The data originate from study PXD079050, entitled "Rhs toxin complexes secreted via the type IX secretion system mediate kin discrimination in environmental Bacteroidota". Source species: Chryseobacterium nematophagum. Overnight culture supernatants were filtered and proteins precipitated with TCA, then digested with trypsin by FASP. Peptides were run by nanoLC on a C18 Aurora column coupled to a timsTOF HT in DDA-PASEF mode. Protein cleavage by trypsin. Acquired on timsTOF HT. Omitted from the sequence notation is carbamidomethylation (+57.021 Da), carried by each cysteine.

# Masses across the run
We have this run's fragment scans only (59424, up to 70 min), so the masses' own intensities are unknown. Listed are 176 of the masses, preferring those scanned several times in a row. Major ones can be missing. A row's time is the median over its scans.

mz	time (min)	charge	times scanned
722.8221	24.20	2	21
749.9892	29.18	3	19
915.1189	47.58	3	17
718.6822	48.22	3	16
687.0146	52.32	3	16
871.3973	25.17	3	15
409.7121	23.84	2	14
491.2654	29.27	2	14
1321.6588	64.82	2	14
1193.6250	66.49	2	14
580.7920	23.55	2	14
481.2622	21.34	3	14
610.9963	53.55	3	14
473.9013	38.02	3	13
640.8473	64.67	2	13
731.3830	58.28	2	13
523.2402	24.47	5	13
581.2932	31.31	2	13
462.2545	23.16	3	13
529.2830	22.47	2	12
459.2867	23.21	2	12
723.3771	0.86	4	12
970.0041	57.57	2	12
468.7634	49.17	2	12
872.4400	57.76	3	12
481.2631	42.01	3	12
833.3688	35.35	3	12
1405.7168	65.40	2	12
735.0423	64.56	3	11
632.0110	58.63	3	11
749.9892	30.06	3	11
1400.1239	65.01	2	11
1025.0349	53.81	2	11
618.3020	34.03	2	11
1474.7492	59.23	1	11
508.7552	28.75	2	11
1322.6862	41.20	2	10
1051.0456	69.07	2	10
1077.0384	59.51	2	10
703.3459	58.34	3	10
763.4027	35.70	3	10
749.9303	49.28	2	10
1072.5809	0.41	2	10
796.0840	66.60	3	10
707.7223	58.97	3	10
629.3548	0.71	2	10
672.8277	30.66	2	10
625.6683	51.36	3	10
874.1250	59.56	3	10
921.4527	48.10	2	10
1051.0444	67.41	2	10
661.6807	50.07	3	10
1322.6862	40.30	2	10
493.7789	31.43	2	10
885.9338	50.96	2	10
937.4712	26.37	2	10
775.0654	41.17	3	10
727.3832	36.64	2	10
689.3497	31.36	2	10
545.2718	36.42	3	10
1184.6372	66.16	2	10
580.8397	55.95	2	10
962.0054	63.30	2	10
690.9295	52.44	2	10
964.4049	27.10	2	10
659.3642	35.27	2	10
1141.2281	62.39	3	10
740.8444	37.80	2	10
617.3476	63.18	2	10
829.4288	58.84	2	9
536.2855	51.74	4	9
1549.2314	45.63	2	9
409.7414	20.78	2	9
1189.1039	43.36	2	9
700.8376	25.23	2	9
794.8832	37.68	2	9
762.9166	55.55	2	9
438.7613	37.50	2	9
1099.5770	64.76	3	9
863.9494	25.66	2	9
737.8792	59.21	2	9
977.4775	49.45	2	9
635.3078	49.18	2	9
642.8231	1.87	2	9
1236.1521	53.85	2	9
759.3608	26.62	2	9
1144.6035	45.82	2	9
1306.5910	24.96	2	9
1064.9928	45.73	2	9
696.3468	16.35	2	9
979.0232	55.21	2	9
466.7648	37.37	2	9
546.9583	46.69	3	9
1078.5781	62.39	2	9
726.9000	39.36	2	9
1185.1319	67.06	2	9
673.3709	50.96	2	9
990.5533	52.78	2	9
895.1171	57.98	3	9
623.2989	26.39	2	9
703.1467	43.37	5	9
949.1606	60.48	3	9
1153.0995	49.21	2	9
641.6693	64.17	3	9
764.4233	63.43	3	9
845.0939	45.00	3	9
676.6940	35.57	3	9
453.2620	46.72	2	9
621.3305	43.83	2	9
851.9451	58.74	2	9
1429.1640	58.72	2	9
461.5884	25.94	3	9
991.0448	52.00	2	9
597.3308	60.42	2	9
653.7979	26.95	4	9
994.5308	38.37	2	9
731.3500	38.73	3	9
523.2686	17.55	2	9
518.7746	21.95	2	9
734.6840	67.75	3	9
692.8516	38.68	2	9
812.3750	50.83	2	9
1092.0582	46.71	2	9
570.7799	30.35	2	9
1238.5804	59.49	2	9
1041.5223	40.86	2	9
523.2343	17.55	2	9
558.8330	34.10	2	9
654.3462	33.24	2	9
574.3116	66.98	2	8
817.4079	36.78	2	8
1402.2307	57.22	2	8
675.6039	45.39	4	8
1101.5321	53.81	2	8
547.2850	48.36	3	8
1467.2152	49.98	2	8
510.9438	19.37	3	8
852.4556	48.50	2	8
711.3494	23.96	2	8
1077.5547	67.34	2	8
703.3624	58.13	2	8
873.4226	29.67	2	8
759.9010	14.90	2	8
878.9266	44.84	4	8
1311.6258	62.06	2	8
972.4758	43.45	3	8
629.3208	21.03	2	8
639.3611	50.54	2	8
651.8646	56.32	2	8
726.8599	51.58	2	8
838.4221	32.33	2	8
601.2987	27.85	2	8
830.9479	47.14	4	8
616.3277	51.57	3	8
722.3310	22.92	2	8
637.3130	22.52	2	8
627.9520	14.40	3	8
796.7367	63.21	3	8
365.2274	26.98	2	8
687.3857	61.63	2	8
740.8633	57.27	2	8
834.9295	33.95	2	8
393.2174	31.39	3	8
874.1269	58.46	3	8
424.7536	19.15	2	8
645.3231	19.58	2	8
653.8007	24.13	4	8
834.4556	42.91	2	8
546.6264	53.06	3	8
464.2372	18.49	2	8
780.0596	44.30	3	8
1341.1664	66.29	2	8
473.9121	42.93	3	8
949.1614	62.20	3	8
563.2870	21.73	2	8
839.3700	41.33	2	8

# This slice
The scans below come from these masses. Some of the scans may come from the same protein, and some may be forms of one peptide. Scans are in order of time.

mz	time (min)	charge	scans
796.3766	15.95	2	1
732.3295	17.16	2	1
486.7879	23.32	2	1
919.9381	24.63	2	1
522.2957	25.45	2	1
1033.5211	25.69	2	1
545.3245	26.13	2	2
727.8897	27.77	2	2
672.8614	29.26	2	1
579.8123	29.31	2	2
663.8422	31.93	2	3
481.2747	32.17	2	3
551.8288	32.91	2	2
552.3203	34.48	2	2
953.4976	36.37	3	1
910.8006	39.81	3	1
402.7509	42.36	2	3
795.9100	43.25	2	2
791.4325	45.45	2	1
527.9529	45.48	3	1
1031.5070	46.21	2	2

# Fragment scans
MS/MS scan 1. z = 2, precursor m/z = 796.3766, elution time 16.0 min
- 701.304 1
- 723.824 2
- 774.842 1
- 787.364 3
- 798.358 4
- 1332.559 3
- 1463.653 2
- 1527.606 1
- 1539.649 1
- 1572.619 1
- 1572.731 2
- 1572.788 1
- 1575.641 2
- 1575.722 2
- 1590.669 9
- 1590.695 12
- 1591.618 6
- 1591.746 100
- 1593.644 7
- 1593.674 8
Fragment matches: 723.824 y14-NH3++ | 787.364 precursor-H2O++ | 1332.559 b13 | 1463.653 y14 | 1591.746 precursor
Sequence: KVGEDGGKEDDSDIK 0.60

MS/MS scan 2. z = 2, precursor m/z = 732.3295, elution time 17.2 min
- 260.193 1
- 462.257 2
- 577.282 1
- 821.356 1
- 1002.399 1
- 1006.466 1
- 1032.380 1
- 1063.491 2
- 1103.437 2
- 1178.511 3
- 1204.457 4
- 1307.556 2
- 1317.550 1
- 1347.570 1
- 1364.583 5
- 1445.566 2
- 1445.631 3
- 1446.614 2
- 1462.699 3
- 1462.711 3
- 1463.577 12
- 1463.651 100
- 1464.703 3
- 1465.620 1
Fragment matches: 260.193 y2 | 462.257 y4 | 577.282 y5 | 821.356 y7 | 1002.399 b10 | 1006.466 y9 | 1063.491 y10 | 1178.511 y11 | 1204.457 b12 | 1307.556 y12 | 1317.550 b13 | 1347.570 y13-NH3 | 1364.583 y13 | 1463.651 precursor
Sequence: VGEDGGKEDDSDIK 0.99

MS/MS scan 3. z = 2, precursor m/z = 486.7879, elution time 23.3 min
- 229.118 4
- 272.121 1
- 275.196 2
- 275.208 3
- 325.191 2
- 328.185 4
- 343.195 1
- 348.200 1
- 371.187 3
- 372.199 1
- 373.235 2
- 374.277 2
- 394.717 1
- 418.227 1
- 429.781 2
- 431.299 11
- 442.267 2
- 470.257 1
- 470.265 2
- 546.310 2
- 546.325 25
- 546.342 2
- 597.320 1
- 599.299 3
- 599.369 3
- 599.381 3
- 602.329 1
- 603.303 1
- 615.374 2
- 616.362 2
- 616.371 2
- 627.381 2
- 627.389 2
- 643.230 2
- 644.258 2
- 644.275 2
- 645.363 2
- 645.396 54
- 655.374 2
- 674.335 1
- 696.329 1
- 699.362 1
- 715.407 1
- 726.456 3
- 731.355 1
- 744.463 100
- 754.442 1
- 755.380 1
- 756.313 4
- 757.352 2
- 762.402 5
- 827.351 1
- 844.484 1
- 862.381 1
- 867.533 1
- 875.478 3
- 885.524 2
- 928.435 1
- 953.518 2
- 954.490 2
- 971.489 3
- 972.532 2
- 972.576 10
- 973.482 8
Fragment matches: 229.118 b2 | 275.208 y2 | 328.185 b3 | 374.277 y3 | 431.299 y4 | 546.325 y5 | 599.299 b6 | 627.381 y6-H2O | 645.396 y6 | 726.456 y7-H2O | 744.463 y7 | 972.576 precursor
Sequence: DIVVDGVKK 0.99

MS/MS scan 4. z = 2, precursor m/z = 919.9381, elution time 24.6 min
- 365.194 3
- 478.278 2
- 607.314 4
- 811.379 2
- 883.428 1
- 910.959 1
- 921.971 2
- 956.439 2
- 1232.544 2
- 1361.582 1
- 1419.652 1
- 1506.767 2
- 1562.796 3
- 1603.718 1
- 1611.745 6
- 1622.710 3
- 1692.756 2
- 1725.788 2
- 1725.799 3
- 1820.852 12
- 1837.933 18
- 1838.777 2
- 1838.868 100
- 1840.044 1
Fragment matches: 365.194 b3 | 478.278 b4 | 607.314 b5 | 811.379 b14++ | 883.428 b7 | 956.439 y9 | 1232.544 y11 | 1361.582 y12 | 1419.652 b12 | 1603.718 b14-H2O | 1611.745 y14 | 1692.756 b15 | 1725.788 y15 | 1838.868 precursor
Sequence: INHIEFEGNEHVSDAK 0.99

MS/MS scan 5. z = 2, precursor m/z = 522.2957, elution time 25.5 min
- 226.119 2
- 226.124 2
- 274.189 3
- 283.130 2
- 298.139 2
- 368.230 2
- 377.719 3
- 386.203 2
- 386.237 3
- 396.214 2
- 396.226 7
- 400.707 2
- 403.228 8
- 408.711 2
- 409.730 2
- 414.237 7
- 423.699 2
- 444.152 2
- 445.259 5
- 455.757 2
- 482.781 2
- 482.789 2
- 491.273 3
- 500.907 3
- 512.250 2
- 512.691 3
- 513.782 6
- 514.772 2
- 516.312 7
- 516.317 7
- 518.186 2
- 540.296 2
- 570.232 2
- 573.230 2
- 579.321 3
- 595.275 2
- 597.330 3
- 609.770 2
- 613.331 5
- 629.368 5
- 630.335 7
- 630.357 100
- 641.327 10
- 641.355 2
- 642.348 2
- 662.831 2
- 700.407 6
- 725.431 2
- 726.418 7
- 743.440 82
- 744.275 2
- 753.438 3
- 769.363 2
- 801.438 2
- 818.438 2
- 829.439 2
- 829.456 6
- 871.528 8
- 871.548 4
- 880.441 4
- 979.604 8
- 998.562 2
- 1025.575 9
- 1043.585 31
Fragment matches: 274.189 y2 | 386.203 y3-NH3 | 386.237 a4 | 396.226 b4-H2O | 403.228 y3 | 414.237 b4 | 513.782 precursor-NH3++ | 516.312 y4 | 613.331 y5-NH3 | 630.357 y5 | 641.355 b6 | 725.431 y6-H2O | 726.418 y6-NH3 | 743.440 y6 | 871.528 y7 | 1043.585 precursor
Sequence: GDKINLEVR 0.99

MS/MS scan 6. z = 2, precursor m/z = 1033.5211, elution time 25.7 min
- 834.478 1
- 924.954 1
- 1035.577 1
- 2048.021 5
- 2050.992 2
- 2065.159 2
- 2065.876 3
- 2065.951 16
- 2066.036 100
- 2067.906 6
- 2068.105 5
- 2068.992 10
Fragment matches: 834.478 b7 | 924.954 b16++ | 2066.036 precursor
Sequence: VKINHIEFEGNEHVSDAK 0.60

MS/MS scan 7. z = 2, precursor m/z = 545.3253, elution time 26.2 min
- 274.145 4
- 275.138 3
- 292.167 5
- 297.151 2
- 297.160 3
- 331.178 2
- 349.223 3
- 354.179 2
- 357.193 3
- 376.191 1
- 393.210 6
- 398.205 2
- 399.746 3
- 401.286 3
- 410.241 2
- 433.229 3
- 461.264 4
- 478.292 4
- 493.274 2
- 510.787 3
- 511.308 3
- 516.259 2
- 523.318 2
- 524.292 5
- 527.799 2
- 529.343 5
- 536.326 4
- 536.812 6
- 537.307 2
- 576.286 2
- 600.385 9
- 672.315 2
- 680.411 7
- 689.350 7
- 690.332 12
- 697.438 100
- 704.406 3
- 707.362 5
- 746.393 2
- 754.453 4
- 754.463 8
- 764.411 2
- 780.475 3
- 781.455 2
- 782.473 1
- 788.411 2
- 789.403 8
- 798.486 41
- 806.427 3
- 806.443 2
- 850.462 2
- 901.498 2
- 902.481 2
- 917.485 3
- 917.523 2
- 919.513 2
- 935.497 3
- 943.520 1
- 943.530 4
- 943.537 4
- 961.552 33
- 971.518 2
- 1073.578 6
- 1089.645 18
Fragment matches: 275.138 b2-NH3 | 292.167 b2 | 349.223 y6++ | 376.191 b3-NH3 | 393.210 b3 | 398.205 int. TPAQ | 399.746 y7++ | 401.286 y3 | 410.241 int. PAQI | 529.343 y4 | 536.326 precursor-H2O++ | 536.812 precursor-NH3++ | 600.385 y5 | 680.411 y6-NH3 | 697.438 y6 | 780.475 y7-H2O | 781.455 y7-NH3 | 798.486 y7 | 943.537 y8-H2O | 961.552 y8 | 1089.645 precursor
Sequence: KYTPAQILR 0.99
Probably co-isolated: ATLVNDFRR [z=2] - 478.292 y3 | 707.362 y5 | 806.427 y6 | 917.485 b8 | 919.513 y7

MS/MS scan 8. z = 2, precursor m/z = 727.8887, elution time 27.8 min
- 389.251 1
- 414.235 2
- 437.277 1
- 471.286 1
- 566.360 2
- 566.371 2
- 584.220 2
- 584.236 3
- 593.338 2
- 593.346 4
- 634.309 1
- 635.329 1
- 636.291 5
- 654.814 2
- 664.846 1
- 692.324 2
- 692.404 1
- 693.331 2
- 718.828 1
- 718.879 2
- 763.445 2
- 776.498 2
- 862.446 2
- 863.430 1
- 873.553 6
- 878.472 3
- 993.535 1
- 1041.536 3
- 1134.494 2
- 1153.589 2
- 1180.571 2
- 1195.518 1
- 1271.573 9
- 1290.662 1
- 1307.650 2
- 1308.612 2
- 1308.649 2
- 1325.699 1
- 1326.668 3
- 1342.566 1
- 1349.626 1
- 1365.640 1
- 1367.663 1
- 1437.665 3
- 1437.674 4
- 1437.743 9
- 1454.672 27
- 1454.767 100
Fragment matches: 389.251 y3 | 414.235 b4 | 593.338 y5 | 635.329 y11++ | 692.324 b6 | 692.404 y6 | 718.879 precursor-H2O++ | 763.445 y7 | 878.472 y8 | 1041.536 y9 | 1180.571 b11 | 1290.662 b12-H2O | 1308.649 b12 | 1326.668 y12 | 1454.767 precursor
Sequence: KGDIYDAVGFNKK 0.90

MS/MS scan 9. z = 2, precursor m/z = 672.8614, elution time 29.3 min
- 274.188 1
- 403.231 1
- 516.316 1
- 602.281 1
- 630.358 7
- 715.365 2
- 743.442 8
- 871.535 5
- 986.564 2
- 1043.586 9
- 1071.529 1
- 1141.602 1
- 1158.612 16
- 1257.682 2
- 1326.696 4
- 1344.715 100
Against scan 5, the neutral mass is about 301.13 Da heavier. Recurring here: that scan's y2, y3, y4, y5, y6 and y7. Shifted by that mass: scan 5's b4 to 715.365 (b7 here).
Fragment matches: 274.188 y2 | 403.231 y3 | 516.316 y4 | 602.281 b6 | 630.358 y5 | 715.365 b7 | 743.442 y6 | 871.535 y7 | 986.564 y8 | 1043.586 y9 | 1071.529 b10 | 1158.612 y10 | 1257.682 y11 | 1344.715 precursor
Sequence: SVDGDKINLEVR 0.99

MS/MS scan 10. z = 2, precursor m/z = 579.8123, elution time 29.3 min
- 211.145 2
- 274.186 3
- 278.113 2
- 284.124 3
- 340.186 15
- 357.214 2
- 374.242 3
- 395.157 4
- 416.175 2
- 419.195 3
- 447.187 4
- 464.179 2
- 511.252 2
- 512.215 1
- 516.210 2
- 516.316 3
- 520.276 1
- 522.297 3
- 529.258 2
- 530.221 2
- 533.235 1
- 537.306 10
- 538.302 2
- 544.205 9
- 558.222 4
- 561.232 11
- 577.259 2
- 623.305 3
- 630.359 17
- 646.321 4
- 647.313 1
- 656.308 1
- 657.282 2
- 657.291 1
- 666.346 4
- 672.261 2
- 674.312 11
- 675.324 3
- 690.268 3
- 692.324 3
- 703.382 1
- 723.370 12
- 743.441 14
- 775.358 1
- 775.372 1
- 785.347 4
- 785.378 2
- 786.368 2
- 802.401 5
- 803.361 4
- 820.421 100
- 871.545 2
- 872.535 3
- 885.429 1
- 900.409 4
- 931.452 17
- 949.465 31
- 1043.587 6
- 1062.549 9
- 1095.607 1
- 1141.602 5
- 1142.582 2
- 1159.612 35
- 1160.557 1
Against scan 5, the neutral mass is about 115.03 Da heavier. Recurring here: that scan's y2, y4, y5, y6 and y7. Shifted by that mass: that scan's b4 to 529.258 (b5 here).
Fragment matches: 274.186 y2 | 416.175 b4 | 511.252 b5-H2O | 516.316 y4 | 522.297 y9++ | 529.258 b5 | 630.359 y5 | 743.441 y6 | 871.545 y7 | 885.429 b8 | 1043.587 y9
Sequence: DGDKINLEVR 0.90

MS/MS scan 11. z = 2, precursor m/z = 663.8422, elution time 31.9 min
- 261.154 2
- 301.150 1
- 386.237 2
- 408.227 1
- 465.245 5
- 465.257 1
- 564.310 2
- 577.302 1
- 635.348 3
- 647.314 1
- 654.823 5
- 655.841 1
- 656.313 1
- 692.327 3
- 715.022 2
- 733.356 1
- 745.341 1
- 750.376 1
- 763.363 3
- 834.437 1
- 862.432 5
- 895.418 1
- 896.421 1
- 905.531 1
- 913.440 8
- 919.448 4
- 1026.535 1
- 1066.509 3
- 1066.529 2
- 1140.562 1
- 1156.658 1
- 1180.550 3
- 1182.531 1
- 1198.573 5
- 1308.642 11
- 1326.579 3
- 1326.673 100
Compared with scan 8, this peptide measures about 128.09 Da lighter. The peaks in common include scan 8's b6 and b11. Moved by the same mass: that scan's y3 to 261.154 (y2 here), y5 to 465.245 (y4 here), y6 to 564.310 (y5 here), y7 to 635.348 (y6 here), y8 to 750.376 (y7 here).
Fragment matches: 261.154 y2 | 301.150 b3 | 408.227 y3 | 465.245 y4 | 564.310 y5 | 577.302 b5 | 635.348 y6 | 654.823 precursor-H2O++ | 692.327 b6 | 733.356 y7-NH3 | 745.341 b7-H2O | 750.376 y7 | 763.363 b7 | 834.437 a8 | 862.432 b8 | 895.418 y8-H2O | 896.421 y8-NH3 | 913.440 y8 | 919.448 b9 | 1026.535 y9 | 1066.529 b10 | 1180.550 b11 | 1198.573 y11 | 1326.673 precursor
Sequence: KGDIYDAVGFNK 0.99

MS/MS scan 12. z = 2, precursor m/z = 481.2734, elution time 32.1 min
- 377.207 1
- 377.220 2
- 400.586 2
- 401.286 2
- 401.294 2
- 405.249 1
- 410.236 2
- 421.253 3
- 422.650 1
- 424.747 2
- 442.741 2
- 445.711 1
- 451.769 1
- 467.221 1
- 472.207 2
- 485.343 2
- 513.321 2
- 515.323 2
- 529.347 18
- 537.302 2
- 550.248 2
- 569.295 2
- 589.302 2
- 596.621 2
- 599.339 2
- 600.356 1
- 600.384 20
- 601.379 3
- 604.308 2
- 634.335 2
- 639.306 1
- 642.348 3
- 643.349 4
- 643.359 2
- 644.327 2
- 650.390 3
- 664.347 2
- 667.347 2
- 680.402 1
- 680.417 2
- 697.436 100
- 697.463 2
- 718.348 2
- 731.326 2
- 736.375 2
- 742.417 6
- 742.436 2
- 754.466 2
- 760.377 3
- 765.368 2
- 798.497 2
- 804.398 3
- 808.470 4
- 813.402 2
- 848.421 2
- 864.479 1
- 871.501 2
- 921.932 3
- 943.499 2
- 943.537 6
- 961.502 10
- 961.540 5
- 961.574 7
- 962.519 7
Relative to scan 7, this peptide measures about 128.10 Da lighter. Recurring here: scan 7's y3, y4, y5 and y6.
Fragment matches: 401.286 y3 | 529.347 y4 | 600.384 y5 | 697.436 y6
Sequence: YTPAQILR 0.90

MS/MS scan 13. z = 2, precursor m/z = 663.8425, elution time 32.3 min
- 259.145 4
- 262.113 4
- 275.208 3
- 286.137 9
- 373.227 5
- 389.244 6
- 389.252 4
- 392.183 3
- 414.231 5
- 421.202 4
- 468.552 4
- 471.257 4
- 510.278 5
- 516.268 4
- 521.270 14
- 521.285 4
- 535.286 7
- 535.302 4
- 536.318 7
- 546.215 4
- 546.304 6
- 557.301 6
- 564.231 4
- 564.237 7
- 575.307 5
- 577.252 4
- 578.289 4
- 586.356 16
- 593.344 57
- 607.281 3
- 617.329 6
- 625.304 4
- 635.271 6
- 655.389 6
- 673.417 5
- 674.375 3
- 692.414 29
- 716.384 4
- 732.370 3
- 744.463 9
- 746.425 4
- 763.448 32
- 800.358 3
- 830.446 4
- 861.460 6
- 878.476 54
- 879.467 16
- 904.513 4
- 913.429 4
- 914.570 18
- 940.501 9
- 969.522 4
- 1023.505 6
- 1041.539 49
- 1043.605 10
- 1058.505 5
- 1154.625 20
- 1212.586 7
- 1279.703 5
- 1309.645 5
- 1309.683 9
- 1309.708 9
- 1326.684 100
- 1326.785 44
Compared with scan 8, this peptide measures about 128.09 Da lighter. The peaks in common include that scan's y3, y5, y6, y7, y8 and y9. Moved by the same mass: that scan's b4 to 286.137 (b3 here), b6 to 564.231 (b5 here).
Fragment matches: 275.208 y2 | 286.137 b3 | 389.252 y3 | 392.183 int. DIY | 521.270 y9++ | 536.318 y4 | 546.215 b5-H2O | 564.231 b5 | 593.344 y5 | 635.271 b6 | 692.414 y6 | 746.425 y7-NH3 | 763.448 y7 | 861.460 y8-NH3 | 878.476 y8 | 1041.539 y9 | 1154.625 y10
Sequence: GDIYDAVGFNKK 0.99
Probably co-isolated: GVKEGIANSILVK [z=2] - 471.257 b5 | 744.463 y7 | 914.570 y9 | 1043.605 y10

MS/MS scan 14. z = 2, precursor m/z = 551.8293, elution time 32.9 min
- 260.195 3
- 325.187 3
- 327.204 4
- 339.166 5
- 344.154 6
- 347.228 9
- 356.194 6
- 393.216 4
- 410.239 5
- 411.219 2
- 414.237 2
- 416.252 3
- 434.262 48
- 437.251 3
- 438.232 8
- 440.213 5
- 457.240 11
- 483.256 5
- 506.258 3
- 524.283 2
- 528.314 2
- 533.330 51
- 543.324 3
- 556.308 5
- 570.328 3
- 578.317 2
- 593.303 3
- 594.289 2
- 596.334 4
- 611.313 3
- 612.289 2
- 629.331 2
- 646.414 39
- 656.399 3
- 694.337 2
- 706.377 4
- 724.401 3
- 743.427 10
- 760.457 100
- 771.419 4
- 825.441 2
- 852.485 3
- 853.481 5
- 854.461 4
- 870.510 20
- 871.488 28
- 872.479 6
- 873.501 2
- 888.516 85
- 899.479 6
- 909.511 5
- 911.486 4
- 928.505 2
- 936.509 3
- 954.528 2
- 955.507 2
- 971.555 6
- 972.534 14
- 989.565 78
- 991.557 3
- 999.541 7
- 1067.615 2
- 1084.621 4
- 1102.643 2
Fragment matches: 260.195 y2 | 325.187 b3-H2O | 327.204 int. NLV | 347.228 y3 | 356.194 int. QNL | 414.237 int. NLVS | 416.252 y4-H2O | 434.262 y4 | 440.213 b4-NH3 | 457.240 b4 | 533.330 y5 | 570.328 b5 | 646.414 y6 | 743.427 y7-NH3 | 760.457 y7 | 825.441 b8-H2O | 870.510 y8-H2O | 871.488 y8-NH3 | 888.516 y8 | 971.555 y9-H2O | 972.534 y9-NH3 | 989.565 y9 | 1102.643 precursor
Sequence: ITQNLVSSLK 0.99

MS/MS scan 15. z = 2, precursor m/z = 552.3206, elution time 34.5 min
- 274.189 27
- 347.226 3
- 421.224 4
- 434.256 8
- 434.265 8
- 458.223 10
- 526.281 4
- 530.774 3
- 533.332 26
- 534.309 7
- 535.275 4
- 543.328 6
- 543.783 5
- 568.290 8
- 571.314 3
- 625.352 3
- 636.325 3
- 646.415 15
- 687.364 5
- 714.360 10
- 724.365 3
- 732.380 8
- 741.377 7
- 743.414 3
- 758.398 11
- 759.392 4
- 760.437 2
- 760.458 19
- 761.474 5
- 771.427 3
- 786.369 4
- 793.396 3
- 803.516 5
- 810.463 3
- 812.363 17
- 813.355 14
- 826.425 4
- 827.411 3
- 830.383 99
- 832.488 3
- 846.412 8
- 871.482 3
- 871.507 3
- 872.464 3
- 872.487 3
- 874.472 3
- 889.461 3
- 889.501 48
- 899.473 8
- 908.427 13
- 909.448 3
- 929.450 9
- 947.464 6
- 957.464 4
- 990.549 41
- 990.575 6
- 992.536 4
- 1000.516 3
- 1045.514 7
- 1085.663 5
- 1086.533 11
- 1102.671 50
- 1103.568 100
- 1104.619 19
Relative to scan 14, this peptide measures about 0.98 Da heavier. The peaks in common include scan 14's y3, y4, y5, y6 and y7. Shifted by that mass: scan 14's b4 to 458.223, b5 to 571.314, y8 to 889.501, y9 to 990.549.
Fragment matches: 347.226 y3 | 434.265 y4 | 458.223 b4 | 533.332 y5 | 571.314 b5 | 646.415 y6 | 760.458 y7 | 826.425 b8-H2O | 827.411 b8-NH3 | 871.482 y8-H2O | 872.464 y8-NH3 | 872.487 y8-H2O isotope | 889.501 y8 | 990.549 y9
Sequence: ITQ[Deamidated]NLVSSLK 0.99

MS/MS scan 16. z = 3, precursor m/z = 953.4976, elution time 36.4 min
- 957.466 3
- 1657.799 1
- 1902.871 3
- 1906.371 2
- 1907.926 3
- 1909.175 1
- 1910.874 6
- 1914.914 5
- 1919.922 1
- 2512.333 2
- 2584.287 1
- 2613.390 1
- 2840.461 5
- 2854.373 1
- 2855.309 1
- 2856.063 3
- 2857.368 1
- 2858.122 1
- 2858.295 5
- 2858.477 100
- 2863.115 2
Fragment matches: 2512.333 y23 | 2584.287 b24 | 2613.390 y24 | 2858.477 precursor
Sequence: MNTPVHTENQAGTYTLKDIVVDGVKK 0.60

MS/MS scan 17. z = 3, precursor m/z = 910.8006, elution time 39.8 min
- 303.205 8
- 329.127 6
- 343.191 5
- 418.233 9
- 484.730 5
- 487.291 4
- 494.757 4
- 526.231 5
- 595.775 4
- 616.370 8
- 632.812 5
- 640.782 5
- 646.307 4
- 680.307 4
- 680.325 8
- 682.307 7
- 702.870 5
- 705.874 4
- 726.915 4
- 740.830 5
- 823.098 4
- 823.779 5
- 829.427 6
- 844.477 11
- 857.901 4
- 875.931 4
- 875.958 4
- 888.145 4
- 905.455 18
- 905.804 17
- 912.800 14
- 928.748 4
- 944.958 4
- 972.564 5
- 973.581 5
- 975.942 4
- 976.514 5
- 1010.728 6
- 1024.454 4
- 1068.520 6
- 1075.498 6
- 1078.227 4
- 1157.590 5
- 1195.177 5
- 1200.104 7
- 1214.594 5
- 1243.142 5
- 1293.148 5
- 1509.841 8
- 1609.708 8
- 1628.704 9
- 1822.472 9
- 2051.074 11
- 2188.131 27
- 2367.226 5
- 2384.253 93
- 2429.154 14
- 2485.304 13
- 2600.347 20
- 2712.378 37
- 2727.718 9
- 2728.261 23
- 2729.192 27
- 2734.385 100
Fragment matches: 303.205 y3 | 329.127 b3-H2O | 418.233 y4 | 526.231 b5-NH3 | 616.370 y6 | 640.782 b12++ | 680.325 b6 | 682.307 b13-H2O++ | 844.477 y8 | 972.564 y9 | 1024.454 b9 | 1214.594 b22++ | 1243.142 y23++ | 1628.704 b15-NH3 | 2051.074 y19 | 2188.131 y20 | 2367.226 y22-NH3 | 2384.253 y22 | 2485.304 y23
Sequence: MNTPVHTENQAGTYTLKDIVVDGVK 0.90

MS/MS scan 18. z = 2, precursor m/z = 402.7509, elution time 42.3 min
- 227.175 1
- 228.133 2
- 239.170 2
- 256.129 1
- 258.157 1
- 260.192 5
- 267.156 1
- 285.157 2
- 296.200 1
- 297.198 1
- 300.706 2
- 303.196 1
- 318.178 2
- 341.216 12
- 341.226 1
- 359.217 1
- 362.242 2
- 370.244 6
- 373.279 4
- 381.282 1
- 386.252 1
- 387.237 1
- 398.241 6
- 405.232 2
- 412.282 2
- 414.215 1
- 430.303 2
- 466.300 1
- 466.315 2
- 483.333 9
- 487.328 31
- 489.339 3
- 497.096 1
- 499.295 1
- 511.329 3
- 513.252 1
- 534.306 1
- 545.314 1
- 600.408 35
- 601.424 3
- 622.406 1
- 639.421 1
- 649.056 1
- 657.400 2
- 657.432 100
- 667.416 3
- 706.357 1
Fragment matches: 227.175 int. IL | 228.133 int. GIG | 260.192 y2 | 285.157 int. GIGG | 300.706 y6++ | 318.178 b3 | 341.216 int. IGGI | 373.279 y3 | 414.215 b5-H2O | 430.303 y4 | 487.328 y5 | 545.314 b6 | 600.408 y6 | 657.432 y7
Sequence: FGIGGILK 0.99

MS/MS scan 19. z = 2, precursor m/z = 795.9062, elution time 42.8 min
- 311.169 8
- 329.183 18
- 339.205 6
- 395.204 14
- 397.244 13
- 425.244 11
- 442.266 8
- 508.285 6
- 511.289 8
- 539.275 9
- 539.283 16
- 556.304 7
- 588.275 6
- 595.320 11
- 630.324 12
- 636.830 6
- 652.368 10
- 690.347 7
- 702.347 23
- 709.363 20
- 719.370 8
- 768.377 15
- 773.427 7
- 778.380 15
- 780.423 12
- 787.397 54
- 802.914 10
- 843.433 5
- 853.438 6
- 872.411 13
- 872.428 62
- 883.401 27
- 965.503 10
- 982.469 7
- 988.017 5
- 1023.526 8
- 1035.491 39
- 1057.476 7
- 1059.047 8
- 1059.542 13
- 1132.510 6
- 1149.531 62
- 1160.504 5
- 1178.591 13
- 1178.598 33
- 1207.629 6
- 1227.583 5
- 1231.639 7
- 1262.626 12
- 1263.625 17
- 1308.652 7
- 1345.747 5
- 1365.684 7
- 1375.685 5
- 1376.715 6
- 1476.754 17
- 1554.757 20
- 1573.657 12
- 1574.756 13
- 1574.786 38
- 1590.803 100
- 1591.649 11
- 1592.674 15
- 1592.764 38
Fragment matches: 311.169 b3-H2O | 329.183 b3 | 395.204 y3 | 425.244 b4-NH3 | 442.266 b4 | 508.285 y4 | 539.283 b5-NH3 | 556.304 b5 | 595.320 y5 | 702.347 b6-NH3 | 709.363 y6 | 719.370 b6 | 787.397 precursor-NH3++ | 872.428 y7 | 1035.491 y8 | 1132.510 y9-NH3 | 1149.531 y9 | 1178.591 b10-H2O | 1262.626 y10 | 1263.625 y10 isotope | 1375.685 y11
Sequence: QSLINYYNSLGYR 0.99

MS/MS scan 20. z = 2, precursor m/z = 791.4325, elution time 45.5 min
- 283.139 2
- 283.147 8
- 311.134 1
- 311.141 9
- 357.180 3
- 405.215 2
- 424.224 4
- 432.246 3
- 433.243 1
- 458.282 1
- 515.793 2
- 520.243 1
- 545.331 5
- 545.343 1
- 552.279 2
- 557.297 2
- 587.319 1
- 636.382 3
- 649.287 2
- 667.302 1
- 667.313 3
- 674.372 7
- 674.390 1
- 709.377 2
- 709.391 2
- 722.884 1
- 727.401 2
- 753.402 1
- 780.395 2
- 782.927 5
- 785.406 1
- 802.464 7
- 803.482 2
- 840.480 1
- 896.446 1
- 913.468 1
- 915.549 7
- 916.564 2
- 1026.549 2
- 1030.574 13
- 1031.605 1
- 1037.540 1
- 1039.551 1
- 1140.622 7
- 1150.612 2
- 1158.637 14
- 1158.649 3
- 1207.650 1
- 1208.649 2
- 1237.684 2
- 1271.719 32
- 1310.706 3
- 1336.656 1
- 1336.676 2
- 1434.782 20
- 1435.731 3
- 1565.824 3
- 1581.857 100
Fragment matches: 283.147 a2 | 311.141 b2 | 357.180 int. LQD | 405.215 int. YLQ | 424.224 b3 | 432.246 y4 | 458.282 y8++ | 515.793 y9++ | 520.243 int. YLQD | 545.331 y5 | 552.279 b4 | 649.287 b5-H2O | 667.313 b5 | 674.372 y6 | 709.377 b12-H2O++ | 780.395 b6 | 782.927 precursor-NH3++ | 802.464 y7 | 915.549 y8 | 1030.574 y9 | 1037.540 b8 | 1140.622 y10-H2O | 1150.612 b9 | 1158.637 y10 | 1207.650 b10 | 1271.719 y11 | 1336.676 b11 | 1434.782 y12 | 1435.731 b12 | 1581.857 precursor
Sequence: FYLQDLKELGEVK 0.99

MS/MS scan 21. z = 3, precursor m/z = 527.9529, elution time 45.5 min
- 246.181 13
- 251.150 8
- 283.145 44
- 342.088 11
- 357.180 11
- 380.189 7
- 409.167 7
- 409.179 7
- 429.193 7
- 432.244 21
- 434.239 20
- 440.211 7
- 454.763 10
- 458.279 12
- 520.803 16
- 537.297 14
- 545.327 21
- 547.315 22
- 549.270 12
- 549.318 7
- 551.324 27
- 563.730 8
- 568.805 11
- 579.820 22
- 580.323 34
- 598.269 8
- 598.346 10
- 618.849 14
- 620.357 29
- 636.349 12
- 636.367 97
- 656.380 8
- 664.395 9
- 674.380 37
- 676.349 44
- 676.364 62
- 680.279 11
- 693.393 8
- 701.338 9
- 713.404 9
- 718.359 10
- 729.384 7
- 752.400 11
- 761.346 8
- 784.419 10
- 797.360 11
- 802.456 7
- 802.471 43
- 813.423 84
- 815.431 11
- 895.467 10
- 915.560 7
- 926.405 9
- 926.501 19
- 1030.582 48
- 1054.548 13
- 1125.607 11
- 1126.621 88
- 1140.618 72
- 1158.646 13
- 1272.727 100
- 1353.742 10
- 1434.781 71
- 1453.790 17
Same neutral mass as scan 20, at another charge and at about the same time. Shared peaks include that scan's y5, y6, y7, y8, y8++, y9, y10 and y12.
Fragment matches: 246.181 y2 | 283.145 a2 | 357.180 int. LQD | 432.244 y4 | 458.279 y8++ | 545.327 y5 | 579.820 y10++ | 636.367 y11++ | 674.380 y6 | 802.471 y7 | 915.560 y8 | 1030.582 y9 | 1140.618 y10-H2O | 1158.646 y10 | 1434.781 y12
Sequence: FYLQDLKELGEVK 0.99

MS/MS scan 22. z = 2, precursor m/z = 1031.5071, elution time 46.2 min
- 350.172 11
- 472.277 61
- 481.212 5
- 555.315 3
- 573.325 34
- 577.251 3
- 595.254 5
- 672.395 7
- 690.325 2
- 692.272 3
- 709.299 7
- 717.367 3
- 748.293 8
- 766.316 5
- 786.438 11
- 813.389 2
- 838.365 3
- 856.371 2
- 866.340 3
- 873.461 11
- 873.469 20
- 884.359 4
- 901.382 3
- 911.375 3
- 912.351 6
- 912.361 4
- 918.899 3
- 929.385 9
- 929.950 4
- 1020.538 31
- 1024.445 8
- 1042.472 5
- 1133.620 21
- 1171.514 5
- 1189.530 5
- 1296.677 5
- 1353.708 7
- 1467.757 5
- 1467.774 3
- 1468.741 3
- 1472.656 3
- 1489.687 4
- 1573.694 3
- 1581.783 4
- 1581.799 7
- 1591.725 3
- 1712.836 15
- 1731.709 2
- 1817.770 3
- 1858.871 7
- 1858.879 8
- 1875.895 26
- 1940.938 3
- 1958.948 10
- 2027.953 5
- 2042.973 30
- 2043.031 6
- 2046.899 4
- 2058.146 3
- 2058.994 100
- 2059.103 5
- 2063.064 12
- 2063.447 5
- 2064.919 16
Fragment matches: 350.172 b3 | 472.277 y4 | 481.212 b4 | 555.315 y5-H2O | 573.325 y5 | 577.251 b5-H2O | 595.254 b5 | 672.395 y6 | 692.272 b6-NH3 | 709.299 b6 | 766.316 b7 | 786.438 y7 | 873.469 y8 | 911.375 b8-H2O | 912.361 b8-NH3 | 929.385 b8 | 929.950 y16-NH3++ | 1020.538 y9 | 1024.445 b9-H2O | 1042.472 b9 | 1133.620 y10 | 1171.514 b10-H2O | 1189.530 b10 | 1296.677 y11 | 1353.708 y12 | 1467.757 y13 | 1472.656 b13-NH3 | 1489.687 b13 | 1573.694 b14-NH3 | 1581.783 y14 | 1712.836 y15 | 1858.871 y16-NH3 | 1875.895 y16
Sequence: SVYMNNGYLFSNVTPVEK 0.99

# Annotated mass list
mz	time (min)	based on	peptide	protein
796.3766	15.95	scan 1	KVGEDGGKEDDSDIK (uncertain)	bamA, if the peptide is right
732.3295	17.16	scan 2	VGEDGGKEDDSDIK	bamA
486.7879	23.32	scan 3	DIVVDGVKK	bamA
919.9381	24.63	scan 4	INHIEFEGNEHVSDAK	bamA
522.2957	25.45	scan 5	GDKINLEVR	bamA
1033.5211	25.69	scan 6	VKINHIEFEGNEHVSDAK (uncertain)	bamA, if the peptide is right
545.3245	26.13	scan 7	KYTPAQILR	bamA
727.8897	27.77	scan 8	KGDIYDAVGFNKK	bamA
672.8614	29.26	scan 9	SVDGDKINLEVR	bamA
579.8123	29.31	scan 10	DGDKINLEVR	bamA
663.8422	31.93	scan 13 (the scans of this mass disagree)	GDIYDAVGFNKK	bamA
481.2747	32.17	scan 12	YTPAQILR	bamA
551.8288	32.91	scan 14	ITQNLVSSLK	bamA
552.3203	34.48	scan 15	ITQ[Deamidated]NLVSSLK	bamA
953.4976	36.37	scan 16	MNTPVHTENQAGTYTLKDIVVDGVKK (uncertain)	bamA, if the peptide is right
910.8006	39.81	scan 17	MNTPVHTENQAGTYTLKDIVVDGVK	bamA
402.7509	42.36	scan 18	FGIGGILK	bamA
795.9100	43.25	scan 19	QSLINYYNSLGYR	bamA
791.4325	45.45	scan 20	FYLQDLKELGEVK	bamA
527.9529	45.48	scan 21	FYLQDLKELGEVK	bamA
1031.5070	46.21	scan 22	SVYMNNGYLFSNVTPVEK	bamA

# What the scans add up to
- Scans 2, 3, 4, 5, 7, 8, 9, 10, 11, 12, 13, 14, 15, 17, 18, 19, 20, 21 and 22: 17 peptides of Outer membrane protein assembly factor BamA (bamA, A0A3M7LES7). These scans cover residues 29-62, 111-123, 149-158, 203-218, 232-239, 253-265 and 321-377 of its 846 residues. Scans 1, 6 and 16 may belong here too.